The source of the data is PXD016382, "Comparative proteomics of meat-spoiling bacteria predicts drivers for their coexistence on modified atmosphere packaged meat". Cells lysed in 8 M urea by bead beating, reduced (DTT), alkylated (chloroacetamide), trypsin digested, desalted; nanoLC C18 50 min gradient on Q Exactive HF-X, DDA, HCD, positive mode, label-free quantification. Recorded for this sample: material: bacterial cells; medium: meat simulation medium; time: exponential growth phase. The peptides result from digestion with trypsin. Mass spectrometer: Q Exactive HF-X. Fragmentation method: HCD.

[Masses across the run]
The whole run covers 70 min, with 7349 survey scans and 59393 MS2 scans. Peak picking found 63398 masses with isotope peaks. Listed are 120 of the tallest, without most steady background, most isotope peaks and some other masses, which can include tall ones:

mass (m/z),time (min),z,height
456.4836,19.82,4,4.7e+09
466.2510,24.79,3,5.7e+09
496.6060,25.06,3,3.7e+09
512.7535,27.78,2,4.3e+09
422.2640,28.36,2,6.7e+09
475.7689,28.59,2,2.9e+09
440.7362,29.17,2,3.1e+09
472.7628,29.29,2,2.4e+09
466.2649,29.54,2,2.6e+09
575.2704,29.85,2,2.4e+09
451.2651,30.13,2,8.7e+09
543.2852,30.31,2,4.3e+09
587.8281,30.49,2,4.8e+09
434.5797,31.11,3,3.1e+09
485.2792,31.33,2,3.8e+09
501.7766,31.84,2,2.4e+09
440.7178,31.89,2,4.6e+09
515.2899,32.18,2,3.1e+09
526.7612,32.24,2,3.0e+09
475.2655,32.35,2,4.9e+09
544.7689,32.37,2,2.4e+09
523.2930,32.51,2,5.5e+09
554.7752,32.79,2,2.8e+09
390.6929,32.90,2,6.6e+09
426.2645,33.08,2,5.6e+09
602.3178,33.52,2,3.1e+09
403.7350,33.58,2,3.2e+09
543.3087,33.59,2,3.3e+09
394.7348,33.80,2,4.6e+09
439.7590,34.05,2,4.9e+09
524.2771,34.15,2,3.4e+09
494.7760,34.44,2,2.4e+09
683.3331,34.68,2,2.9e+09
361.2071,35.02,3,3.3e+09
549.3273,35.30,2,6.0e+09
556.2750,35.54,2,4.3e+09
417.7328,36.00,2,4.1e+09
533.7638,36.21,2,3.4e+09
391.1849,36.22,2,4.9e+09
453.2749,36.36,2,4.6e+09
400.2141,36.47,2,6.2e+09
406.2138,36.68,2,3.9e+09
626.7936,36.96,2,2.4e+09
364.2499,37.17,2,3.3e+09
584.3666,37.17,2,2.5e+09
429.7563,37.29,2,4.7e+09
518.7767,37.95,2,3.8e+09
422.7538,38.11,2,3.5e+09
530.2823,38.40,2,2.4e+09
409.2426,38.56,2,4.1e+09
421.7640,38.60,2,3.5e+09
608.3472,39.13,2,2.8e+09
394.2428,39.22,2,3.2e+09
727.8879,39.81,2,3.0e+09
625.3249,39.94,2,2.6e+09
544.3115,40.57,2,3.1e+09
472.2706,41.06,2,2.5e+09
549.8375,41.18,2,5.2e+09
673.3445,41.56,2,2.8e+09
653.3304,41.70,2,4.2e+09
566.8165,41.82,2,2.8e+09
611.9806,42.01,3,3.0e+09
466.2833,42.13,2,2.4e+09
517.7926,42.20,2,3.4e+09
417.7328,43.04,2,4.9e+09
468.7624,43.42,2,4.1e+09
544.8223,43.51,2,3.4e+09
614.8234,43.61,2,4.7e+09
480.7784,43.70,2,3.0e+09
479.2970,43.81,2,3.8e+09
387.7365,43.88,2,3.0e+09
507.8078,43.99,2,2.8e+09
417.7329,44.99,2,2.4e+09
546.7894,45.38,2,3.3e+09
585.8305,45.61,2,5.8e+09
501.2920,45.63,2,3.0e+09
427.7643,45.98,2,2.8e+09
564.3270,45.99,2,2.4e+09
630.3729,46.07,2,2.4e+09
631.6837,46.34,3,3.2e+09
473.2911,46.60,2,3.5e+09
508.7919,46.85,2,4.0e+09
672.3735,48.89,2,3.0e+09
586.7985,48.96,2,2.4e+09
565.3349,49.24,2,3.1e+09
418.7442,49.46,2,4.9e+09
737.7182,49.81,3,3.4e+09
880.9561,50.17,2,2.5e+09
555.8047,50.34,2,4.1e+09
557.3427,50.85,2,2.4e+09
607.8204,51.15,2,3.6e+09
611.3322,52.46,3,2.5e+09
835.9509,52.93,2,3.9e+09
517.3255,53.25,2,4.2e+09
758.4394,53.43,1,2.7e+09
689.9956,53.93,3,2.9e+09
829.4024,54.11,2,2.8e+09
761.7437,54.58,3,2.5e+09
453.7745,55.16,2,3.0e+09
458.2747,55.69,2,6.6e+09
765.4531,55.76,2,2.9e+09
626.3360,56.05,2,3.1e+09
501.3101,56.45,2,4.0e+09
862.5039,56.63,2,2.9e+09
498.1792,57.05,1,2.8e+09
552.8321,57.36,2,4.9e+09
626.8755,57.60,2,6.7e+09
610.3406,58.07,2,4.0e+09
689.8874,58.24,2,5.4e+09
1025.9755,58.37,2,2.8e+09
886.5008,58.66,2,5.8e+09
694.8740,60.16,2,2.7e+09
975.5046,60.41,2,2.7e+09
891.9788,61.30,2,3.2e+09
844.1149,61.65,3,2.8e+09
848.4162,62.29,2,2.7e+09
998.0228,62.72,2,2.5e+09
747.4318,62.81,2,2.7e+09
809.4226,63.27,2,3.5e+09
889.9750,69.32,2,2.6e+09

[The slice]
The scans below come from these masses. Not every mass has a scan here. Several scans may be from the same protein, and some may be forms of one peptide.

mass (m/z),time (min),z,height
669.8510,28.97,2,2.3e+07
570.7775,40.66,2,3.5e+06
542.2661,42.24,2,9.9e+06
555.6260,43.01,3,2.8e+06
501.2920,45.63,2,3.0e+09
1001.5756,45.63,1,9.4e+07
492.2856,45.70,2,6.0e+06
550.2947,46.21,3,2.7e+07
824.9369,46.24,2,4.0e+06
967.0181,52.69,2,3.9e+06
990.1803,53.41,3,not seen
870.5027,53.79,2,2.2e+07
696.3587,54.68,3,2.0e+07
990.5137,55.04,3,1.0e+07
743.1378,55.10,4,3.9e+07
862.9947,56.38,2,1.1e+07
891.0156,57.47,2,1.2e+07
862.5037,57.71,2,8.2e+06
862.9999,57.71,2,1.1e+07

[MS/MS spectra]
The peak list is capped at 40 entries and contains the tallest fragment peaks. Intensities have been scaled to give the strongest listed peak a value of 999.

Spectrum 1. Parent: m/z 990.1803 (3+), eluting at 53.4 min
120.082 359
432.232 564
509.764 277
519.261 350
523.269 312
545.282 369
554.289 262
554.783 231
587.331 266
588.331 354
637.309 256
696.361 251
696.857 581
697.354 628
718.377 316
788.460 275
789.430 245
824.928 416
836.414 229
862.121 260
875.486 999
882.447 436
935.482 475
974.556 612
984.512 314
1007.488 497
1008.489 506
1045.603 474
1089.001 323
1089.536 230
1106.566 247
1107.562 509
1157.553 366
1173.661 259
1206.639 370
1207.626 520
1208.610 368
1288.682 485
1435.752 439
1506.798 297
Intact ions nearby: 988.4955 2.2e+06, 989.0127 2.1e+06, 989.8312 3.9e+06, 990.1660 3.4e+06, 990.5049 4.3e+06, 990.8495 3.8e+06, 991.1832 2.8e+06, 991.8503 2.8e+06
Match: ATGGVHNAQVTAVNAAAFDQAVSSLRPMGK (0.90)
Protein: Alcohol dehydrogenase (adhP, A0A9Q3STW0)
Annotated peaks: 432.232 y4 | 588.331 y5 | 788.460 y7 | 875.486 y8 | 974.556 y9 | 1045.603 y10 | 1173.661 y11 | 587.331 y11++ | 1288.682 y12 | 1435.752 y13 | 718.377 y13++ | 1506.798 y14 | 789.430 y15++ | 824.928 y16++ | 523.269 b6 | 637.309 b7 | 836.414 b9 | 935.482 b10 | 1107.562 b12 | 554.289 b12++ | 1206.639 b13 | 696.361 b15++ | 509.764 b11-H2O++ | 1089.536 b12-H2O | 545.282 b12-H2O++ | 984.512 precursor-NH3+++ | 120.082 immonium F

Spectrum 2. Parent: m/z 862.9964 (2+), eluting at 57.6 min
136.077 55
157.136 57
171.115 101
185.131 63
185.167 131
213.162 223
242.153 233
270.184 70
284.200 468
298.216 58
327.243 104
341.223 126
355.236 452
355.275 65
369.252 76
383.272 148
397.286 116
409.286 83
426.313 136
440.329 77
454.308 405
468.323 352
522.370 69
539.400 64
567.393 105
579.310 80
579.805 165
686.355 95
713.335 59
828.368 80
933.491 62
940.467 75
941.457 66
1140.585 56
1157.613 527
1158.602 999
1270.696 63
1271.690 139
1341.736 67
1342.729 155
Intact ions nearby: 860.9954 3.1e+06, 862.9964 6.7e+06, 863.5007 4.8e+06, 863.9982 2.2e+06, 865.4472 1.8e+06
Match: LVAVALPQGDMALN[Deamidated]IAK (0.85) or something else (0.15)
Protein: Alcohol dehydrogenase (adhP, A0A9Q3STW0)
Annotated peaks: 933.491 y9 | 1158.602 y11 | 579.805 y11++ | 1271.690 y12 | 1342.729 y13 | 213.162 b2 | 284.200 b3 | 383.272 b4 | 454.308 b5 | 567.393 b6 | 1140.585 y11-H2O | 185.167 a2 | 355.275 a4 | 426.313 a5 | 539.400 a6 | 157.136 internal-AL-CO | 171.115 internal-VA | 185.131 internal-AL | 242.153 internal-AVA | 270.184 internal-VAV | 341.223 internal-VAVA

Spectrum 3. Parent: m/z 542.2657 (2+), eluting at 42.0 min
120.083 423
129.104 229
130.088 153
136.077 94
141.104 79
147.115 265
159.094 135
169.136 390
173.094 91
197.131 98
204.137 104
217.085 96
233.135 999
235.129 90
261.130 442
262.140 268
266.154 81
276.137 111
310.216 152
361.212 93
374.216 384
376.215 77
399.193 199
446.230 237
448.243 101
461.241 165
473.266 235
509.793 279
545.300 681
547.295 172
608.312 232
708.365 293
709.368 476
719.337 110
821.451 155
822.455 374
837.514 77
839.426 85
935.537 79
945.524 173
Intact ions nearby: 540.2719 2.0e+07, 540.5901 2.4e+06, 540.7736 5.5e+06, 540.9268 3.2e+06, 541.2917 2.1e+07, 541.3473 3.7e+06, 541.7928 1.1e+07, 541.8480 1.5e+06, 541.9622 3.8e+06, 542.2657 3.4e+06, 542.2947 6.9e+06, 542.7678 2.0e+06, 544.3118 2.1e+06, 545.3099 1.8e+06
Match: EAFQFGAEGK (0.90)
Protein: Alcohol dehydrogenase (adhP, A0A9Q3STW0)
Annotated peaks: 147.115 y1 | 204.137 y2 | 461.241 y5 | 608.312 y6 | 130.088 y1-NH3 | 719.337 y7-NH3 | 173.094 a2 | 120.083 immonium F

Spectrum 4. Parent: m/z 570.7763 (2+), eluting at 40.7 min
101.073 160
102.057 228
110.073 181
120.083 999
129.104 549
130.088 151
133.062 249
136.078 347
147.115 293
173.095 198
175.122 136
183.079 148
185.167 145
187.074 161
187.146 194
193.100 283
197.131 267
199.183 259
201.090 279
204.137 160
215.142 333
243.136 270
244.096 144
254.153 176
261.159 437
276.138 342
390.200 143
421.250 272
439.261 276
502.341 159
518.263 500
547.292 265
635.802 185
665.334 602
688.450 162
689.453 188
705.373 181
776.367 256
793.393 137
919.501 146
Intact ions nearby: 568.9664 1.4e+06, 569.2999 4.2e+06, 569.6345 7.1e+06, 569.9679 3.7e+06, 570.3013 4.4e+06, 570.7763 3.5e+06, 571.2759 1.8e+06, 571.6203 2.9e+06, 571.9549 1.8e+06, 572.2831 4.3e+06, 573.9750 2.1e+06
Compared with scan 3, the neutral mass is about 57.02 Da heavier. The peaks in common include scan 3's y1 and y2. Moved by the same mass: that scan's y5 to 518.263, y6 to 665.334.
Match: EAFQFGAE[Carbamidomethyl]GK (0.70) or something else (0.30)
Protein: Alcohol dehydrogenase (adhP, A0A9Q3STW0), if the peptide is right
Annotated peaks: 147.115 y1 | 204.137 y2 | 390.200 y3 | 518.263 y5 | 665.334 y6 | 793.393 y7 | 201.090 b2 | 129.104 y1-H2O | 130.088 y1-NH3 | 776.367 y7-NH3 | 183.079 b2-H2O | 102.057 a1 | 173.095 a2 | 276.138 internal-FGA | 101.073 immonium Q | 120.083 immonium F

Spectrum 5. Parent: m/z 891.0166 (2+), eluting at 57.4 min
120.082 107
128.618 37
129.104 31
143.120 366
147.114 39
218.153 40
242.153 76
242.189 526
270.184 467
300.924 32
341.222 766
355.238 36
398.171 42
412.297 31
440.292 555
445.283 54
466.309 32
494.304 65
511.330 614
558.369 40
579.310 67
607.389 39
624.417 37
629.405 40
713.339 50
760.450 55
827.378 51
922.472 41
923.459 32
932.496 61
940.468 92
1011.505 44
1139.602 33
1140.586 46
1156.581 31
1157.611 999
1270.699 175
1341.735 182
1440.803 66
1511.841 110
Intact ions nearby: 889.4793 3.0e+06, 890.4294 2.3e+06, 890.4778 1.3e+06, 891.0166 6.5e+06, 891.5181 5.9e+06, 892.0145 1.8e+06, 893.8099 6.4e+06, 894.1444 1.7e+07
Match: [Carbamidomethyl]-LVAVALPQGDMALNIAK (0.70) or something else (0.30)
Protein: Alcohol dehydrogenase (adhP, A0A9Q3STW0), if the peptide is right
Annotated peaks: 147.114 y1 | 218.153 y2 | 445.283 y4 | 558.369 y5 | 629.405 y6 | 760.450 y7 | 932.496 y9 | 1157.611 y11 | 579.310 y11++ | 1270.699 y12 | 1341.735 y13 | 1440.803 y14 | 1511.841 y15 | 270.184 b2 | 341.222 b3 | 440.292 b4 | 511.330 b5 | 624.417 b6 | 129.104 y1-H2O | 1139.602 y11-H2O | 1140.586 y11-NH3 | 143.120 a1 | 242.189 a2 | 412.297 a4 | 242.153 internal-AVA | 355.238 internal-AVAL | 398.171 internal-PQGD

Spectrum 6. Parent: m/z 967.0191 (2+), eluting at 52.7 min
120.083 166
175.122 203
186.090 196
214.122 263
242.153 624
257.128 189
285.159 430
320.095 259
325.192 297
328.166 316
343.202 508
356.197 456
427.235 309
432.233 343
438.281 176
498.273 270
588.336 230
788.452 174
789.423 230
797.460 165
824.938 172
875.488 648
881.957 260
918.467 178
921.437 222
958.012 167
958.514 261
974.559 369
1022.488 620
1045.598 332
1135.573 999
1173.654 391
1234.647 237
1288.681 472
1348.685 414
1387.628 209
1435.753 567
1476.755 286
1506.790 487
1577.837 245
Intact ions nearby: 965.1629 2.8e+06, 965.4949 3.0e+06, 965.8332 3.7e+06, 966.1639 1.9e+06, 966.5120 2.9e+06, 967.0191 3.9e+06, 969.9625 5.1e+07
Against scan 1, this peptide measures about 1035.50 Da lighter. The peaks in common include scan 1's y9, y10, y11, y12, y13, y14, y15++ and y16++.
Match: AVNAAAFDQAVSSLRPMGK (0.99)
Protein: Alcohol dehydrogenase (adhP, A0A9Q3STW0)
Annotated peaks: 432.233 y4 | 588.336 y5 | 788.452 y7 | 875.488 y8 | 974.559 y9 | 1045.598 y10 | 1173.654 y11 | 1288.681 y12 | 1435.753 y13 | 1506.790 y14 | 1577.837 y15 | 789.423 y15++ | 824.938 y16++ | 881.957 y17++ | 285.159 b3 | 356.197 b4 | 427.235 b5 | 498.273 b6 | 958.012 precursor-H2O++ | 186.090 internal-NA | 214.122 internal-VN | 257.128 internal-NAA | 328.166 internal-NAAA | 120.083 immonium F | 958.514 precursor-H2O++ isotope

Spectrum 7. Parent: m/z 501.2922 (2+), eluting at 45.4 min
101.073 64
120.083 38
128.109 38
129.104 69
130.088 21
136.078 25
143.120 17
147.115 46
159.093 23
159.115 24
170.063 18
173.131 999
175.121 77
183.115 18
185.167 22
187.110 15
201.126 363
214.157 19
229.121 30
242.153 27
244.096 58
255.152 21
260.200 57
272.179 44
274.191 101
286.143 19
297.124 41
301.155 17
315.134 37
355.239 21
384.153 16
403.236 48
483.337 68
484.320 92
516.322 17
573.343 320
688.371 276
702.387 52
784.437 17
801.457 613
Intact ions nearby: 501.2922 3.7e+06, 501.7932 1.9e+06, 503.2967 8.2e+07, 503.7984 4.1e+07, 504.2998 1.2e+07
Match: TVLDGIEVR (0.99)
Protein: Alcohol dehydrogenase (adhP, A0A9Q3STW0)
Annotated peaks: 175.121 y1 | 274.191 y2 | 403.236 y3 | 516.322 y4 | 573.343 y5 | 688.371 y6 | 801.457 y7 | 201.126 b2 | 784.437 y7-NH3 | 183.115 b2-H2O | 173.131 a2 | 229.121 internal-LD | 286.143 internal-LDG

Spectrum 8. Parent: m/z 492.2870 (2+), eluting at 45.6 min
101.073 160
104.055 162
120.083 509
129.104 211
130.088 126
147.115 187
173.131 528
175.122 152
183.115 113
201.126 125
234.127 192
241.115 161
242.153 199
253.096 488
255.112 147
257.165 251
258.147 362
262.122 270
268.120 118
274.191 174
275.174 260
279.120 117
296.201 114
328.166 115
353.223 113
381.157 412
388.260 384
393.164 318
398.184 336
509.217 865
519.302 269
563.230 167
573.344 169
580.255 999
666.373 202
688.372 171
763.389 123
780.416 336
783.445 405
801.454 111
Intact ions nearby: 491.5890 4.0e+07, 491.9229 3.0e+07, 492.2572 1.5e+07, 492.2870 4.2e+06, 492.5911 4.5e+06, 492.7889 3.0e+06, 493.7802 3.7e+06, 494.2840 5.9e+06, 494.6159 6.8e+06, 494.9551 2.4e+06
Match: T[Dehydrated]VLDGIEVR (0.15) or TVLD[Dehydrated]GIEVR (0.15) or something else (0.70)
Positional isomers that this scan does not fully resolve.
Protein: Alcohol dehydrogenase (adhP, A0A9Q3STW0), if the peptide is right
Annotated peaks, taking the likeliest candidate: 175.122 y1 | 274.191 y2 | 573.344 y5 | 688.372 y6 | 801.454 y7 | 183.115 b2 | 296.201 b3 | 257.165 y2-NH3 | 783.445 y7-H2O

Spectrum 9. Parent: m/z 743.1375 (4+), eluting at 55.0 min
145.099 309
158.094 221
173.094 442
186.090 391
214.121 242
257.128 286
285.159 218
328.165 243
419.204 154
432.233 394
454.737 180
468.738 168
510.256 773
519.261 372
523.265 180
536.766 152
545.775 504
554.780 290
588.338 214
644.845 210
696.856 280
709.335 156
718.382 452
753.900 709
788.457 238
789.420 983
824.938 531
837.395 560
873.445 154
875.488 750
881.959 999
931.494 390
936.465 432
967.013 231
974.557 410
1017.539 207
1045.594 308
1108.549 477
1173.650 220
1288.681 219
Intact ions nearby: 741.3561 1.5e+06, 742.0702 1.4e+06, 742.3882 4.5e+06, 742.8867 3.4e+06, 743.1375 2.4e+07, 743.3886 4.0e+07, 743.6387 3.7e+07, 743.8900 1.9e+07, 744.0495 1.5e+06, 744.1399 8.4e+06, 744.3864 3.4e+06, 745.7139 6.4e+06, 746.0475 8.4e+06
Compared with scan 1, the neutral mass is about 1.00 Da heavier. The peaks in common include scan 1's y8, y9, y10, y11, y12, y13++, y15++ and y16++. Moved by the same mass, divided by the ion's charge: that scan's b10 to 936.465, b12 to 1108.549, b12++ to 554.780, b15++ to 696.856.
Match: ATGGVHN[Deamidated]AQVTAVNAAAFDQAVSSLRPMGK (0.90)
Protein: Alcohol dehydrogenase (adhP, A0A9Q3STW0)
Annotated peaks: 432.233 y4 | 588.338 y5 | 788.457 y7 | 875.488 y8 | 974.557 y9 | 1045.594 y10 | 1173.650 y11 | 1288.681 y12 | 644.845 y12++ | 718.382 y13++ | 753.900 y14++ | 789.420 y15++ | 824.938 y16++ | 881.959 y17++ | 931.494 y18++ | 967.013 y19++ | 1017.539 y20++ | 173.094 b2 | 523.265 b6 | 709.335 b8 | 837.395 b9 | 419.204 b9++ | 936.465 b10 | 468.738 b10++ | 519.261 b11++ | 1108.549 b12 | 554.780 b12++ | 696.856 b15++ | 873.445 y17-NH3++ | 510.256 b11-H2O++ | 545.775 b12-H2O++ | 145.099 a2 | 158.094 internal-NA-CO | 186.090 internal-NA | 214.121 internal-VN | 257.128 internal-NAA | 285.159 internal-AVN | 328.165 internal-NAAA

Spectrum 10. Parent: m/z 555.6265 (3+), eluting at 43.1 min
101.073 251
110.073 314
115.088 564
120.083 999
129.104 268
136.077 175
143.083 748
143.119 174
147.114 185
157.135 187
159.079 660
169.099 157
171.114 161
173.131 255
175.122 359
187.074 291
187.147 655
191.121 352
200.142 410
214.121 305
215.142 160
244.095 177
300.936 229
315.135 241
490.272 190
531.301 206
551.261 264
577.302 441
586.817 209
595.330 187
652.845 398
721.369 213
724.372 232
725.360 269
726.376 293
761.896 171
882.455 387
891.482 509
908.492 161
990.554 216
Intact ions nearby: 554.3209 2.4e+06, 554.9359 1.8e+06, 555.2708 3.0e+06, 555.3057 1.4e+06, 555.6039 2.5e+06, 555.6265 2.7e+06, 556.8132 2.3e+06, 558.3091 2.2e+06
Match: AAAFDQAVSSLRPM[Oxidation]GK (0.98)
Protein: Alcohol dehydrogenase (adhP, A0A9Q3STW0)
Annotated peaks: 147.114 y1 | 891.482 y8 | 990.554 y9 | 531.301 y10++ | 595.330 y11++ | 652.845 y12++ | 726.376 y13++ | 761.896 y14++ | 143.083 b2 | 214.121 b3 | 129.104 y1-H2O | 586.817 y11-NH3++ | 115.088 a2 | 315.135 internal-DQA | 101.073 immonium Q | 120.083 immonium F

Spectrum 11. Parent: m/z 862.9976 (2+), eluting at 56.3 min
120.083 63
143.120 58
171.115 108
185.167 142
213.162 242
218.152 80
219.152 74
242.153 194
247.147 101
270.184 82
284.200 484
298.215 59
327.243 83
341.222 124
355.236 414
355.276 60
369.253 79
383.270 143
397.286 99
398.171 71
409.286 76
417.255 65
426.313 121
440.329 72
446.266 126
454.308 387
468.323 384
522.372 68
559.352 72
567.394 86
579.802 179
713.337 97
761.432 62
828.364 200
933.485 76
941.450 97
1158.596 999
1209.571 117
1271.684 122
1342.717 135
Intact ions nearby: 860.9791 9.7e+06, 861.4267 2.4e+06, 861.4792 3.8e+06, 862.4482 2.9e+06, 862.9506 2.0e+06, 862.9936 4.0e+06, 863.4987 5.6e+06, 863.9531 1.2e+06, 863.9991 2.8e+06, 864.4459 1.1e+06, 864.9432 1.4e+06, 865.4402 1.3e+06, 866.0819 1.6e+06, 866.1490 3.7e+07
Same precursor as scan 2. The peaks in common include that scan's b4, b5, b6, y9, y11, y11++, y12 and y13.
Match: LVAVALPQGDMALN[Deamidated]IAK (0.95)
Protein: Alcohol dehydrogenase (adhP, A0A9Q3STW0)
Annotated peaks: 218.152 y2 | 446.266 y4 | 559.352 y5 | 761.432 y7 | 933.485 y9 | 1158.596 y11 | 579.802 y11++ | 1271.684 y12 | 1342.717 y13 | 213.162 b2 | 284.200 b3 | 383.270 b4 | 454.308 b5 | 567.394 b6 | 185.167 a2 | 355.276 a4 | 426.313 a5 | 143.120 internal-VA-CO | 171.115 internal-VA | 242.153 internal-AVA | 270.184 internal-VAV | 341.222 internal-VAVA | 355.236 internal-AVAL | 398.171 internal-PQGD

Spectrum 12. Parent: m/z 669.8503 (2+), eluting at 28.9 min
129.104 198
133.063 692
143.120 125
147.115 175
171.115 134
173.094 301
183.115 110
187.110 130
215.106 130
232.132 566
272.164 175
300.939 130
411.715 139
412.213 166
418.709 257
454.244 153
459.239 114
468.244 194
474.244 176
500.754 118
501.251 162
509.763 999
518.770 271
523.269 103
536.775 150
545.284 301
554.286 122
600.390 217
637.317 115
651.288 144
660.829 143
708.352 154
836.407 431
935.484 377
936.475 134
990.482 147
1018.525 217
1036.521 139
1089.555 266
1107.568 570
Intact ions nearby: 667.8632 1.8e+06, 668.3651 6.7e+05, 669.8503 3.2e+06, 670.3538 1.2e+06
Relative to scan 1, the neutral mass is about 1629.83 Da lighter. The peaks in common include scan 1's b6, b7, b9, b10, b12 and b12++.
Match: ATGGVHNAQVTAVN (0.99)
Protein: Alcohol dehydrogenase (adhP, A0A9Q3STW0)
Annotated peaks: 133.063 y1 | 232.132 y2 | 173.094 b2 | 523.269 b6 | 637.317 b7 | 708.352 b8 | 836.407 b9 | 418.709 b9++ | 935.484 b10 | 468.244 b10++ | 1036.521 b11 | 518.770 b11++ | 1107.568 b12 | 554.286 b12++ | 215.106 y2-NH3 | 459.239 b10-H2O++ | 1018.525 b11-H2O | 509.763 b11-H2O++ | 1089.555 b12-H2O | 545.284 b12-H2O++ | 143.120 internal-AV-CO | 171.115 internal-AV | 272.164 internal-VTA

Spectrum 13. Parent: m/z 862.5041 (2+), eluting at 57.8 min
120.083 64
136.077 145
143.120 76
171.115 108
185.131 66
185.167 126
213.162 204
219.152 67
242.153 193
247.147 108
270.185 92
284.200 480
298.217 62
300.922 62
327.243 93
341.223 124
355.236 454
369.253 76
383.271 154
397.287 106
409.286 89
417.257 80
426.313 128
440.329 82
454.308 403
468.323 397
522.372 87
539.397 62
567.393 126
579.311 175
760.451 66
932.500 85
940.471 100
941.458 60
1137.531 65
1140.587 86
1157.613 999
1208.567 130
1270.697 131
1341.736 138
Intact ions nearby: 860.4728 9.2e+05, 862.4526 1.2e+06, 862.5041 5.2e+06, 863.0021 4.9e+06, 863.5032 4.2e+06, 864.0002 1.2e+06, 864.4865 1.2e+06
Against scan 2, this peptide measures about 0.98 Da lighter. The peaks in common include that scan's b2, b3, b4, b5 and b6. Shifted by that mass, divided by the ion's charge: that scan's y9 to 932.500, y11 to 1157.613, y11++ to 579.311, y12 to 1270.697, y13 to 1341.736.
Match: LVAVALPQGDMALNIAK (0.90)
Protein: Alcohol dehydrogenase (adhP, A0A9Q3STW0)
Annotated peaks: 760.451 y7 | 932.500 y9 | 1157.613 y11 | 579.311 y11++ | 1270.697 y12 | 1341.736 y13 | 213.162 b2 | 284.200 b3 | 383.271 b4 | 454.308 b5 | 567.393 b6 | 1140.587 y11-NH3 | 185.167 a2 | 426.313 a5 | 539.397 a6 | 143.120 internal-VA-CO | 171.115 internal-VA | 185.131 internal-AL | 242.153 internal-AVA | 270.185 internal-VAV | 341.223 internal-LNI | 355.236 internal-AVAL

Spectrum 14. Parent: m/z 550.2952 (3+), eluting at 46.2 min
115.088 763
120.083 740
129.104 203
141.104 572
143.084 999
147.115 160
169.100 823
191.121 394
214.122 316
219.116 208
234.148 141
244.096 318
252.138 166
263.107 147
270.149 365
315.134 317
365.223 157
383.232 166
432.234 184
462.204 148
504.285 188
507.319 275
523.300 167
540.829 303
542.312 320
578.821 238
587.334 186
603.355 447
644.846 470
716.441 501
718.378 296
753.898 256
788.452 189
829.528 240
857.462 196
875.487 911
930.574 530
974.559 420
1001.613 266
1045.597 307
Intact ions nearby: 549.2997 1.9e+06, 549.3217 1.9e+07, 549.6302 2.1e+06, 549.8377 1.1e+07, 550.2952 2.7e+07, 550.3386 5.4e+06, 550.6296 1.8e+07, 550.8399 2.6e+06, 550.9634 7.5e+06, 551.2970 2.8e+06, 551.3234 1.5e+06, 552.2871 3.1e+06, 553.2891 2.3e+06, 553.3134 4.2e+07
Against scan 10, this peptide measures about 15.99 Da lighter. Recurring here: scan 10's b2, b3 and y1. Shifted by that mass, divided by the ion's charge: scan 10's y8 to 875.487, y9 to 974.559, y10++ to 523.300, y11++ to 587.334, y12++ to 644.846.
Match: AAAFDQAVSSLRPMGK (0.99)
Protein: Alcohol dehydrogenase (adhP, A0A9Q3STW0)
Annotated peaks: 147.115 y1 | 432.234 y4 | 788.452 y7 | 875.487 y8 | 974.559 y9 | 1045.597 y10 | 523.300 y10++ | 587.334 y11++ | 644.846 y12++ | 718.378 y13++ | 753.898 y14++ | 143.084 b2 | 214.122 b3 | 129.104 y1-H2O | 578.821 y11-NH3++ | 115.088 a2 | 191.121 internal-AF-CO | 219.116 internal-AF | 244.096 internal-DQ | 263.107 internal-FD | 315.134 internal-DQA | 462.204 internal-AFDQ | 120.083 immonium F

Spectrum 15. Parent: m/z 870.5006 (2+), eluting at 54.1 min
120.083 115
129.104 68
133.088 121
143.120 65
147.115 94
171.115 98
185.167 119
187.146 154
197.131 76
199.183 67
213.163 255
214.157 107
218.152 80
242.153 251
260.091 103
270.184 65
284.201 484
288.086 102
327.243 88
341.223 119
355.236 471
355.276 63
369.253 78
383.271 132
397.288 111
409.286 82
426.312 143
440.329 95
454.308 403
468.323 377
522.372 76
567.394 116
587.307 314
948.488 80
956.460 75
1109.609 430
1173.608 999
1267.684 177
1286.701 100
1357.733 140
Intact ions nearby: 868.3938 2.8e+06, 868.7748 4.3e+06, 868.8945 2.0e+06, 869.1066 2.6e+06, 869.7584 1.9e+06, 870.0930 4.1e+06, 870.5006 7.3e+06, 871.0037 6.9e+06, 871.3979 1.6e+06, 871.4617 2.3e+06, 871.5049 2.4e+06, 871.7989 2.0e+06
Compared with scan 13, the neutral mass is about 15.99 Da heavier. The peaks in common include scan 13's b2, b3, b4, b5 and b6. Moved by the same mass, divided by the ion's charge: scan 13's y9 to 948.488, y11 to 1173.608, y11++ to 587.307, y12 to 1286.701, y13 to 1357.733.
Match: LVAVALPQGDM[Oxidation]ALNIAK (0.99)
Protein: Alcohol dehydrogenase (adhP, A0A9Q3STW0)
Annotated peaks: 147.115 y1 | 218.152 y2 | 948.488 y9 | 1173.608 y11 | 587.307 y11++ | 1286.701 y12 | 1357.733 y13 | 213.163 b2 | 284.201 b3 | 383.271 b4 | 454.308 b5 | 567.394 b6 | 129.104 y1-H2O | 1109.609 y11-CH4SO | 185.167 a2 | 355.276 a4 | 426.312 a5 | 143.120 internal-VA-CO | 171.115 internal-VA | 242.153 internal-AVA | 270.184 internal-VAV | 341.223 internal-LNI | 355.236 internal-AVAL

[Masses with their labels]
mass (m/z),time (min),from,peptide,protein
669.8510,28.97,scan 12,ATGGVHNAQVTAVN,adhP
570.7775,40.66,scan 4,EAFQFGAE[Carbamidomethyl]GK (uncertain),"adhP, if the peptide is right"
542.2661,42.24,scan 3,EAFQFGAEGK,adhP
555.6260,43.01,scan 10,AAAFDQAVSSLRPM[Oxidation]GK,adhP
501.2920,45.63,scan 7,TVLDGIEVR,adhP
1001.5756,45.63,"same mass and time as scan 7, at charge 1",TVLDGIEVR,adhP
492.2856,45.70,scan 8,T[Dehydrated]VLDGIEVR (only a guess),"adhP, if the peptide is right"
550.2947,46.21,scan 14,AAAFDQAVSSLRPMGK,adhP
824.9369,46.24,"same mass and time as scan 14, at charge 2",AAAFDQAVSSLRPMGK,adhP
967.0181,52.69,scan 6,AVNAAAFDQAVSSLRPMGK,adhP
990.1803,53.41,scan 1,ATGGVHNAQVTAVNAAAFDQAVSSLRPMGK,adhP
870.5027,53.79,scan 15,LVAVALPQGDM[Oxidation]ALNIAK,adhP
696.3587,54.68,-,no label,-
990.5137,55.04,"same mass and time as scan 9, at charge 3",ATGGVHN[Deamidated]AQVTAVNAAAFDQAVSSLRPMGK,adhP
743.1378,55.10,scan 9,ATGGVHN[Deamidated]AQVTAVNAAAFDQAVSSLRPMGK,adhP
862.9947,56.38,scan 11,LVAVALPQGDMALN[Deamidated]IAK,adhP
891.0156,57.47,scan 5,[Carbamidomethyl]-LVAVALPQGDMALNIAK (uncertain),"adhP, if the peptide is right"
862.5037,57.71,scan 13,LVAVALPQGDMALNIAK,adhP
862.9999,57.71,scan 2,LVAVALPQGDMALN[Deamidated]IAK,adhP

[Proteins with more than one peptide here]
- Scans 1, 2, 3, 6, 7, 9, 10, 11, 12, 13, 14 and 15: 7 peptides of Alcohol dehydrogenase (adhP, A0A9Q3STW0). These scans cover residues 239-294 and 306-315 of its 351 residues. Scans 4, 5 and 8 may belong here too.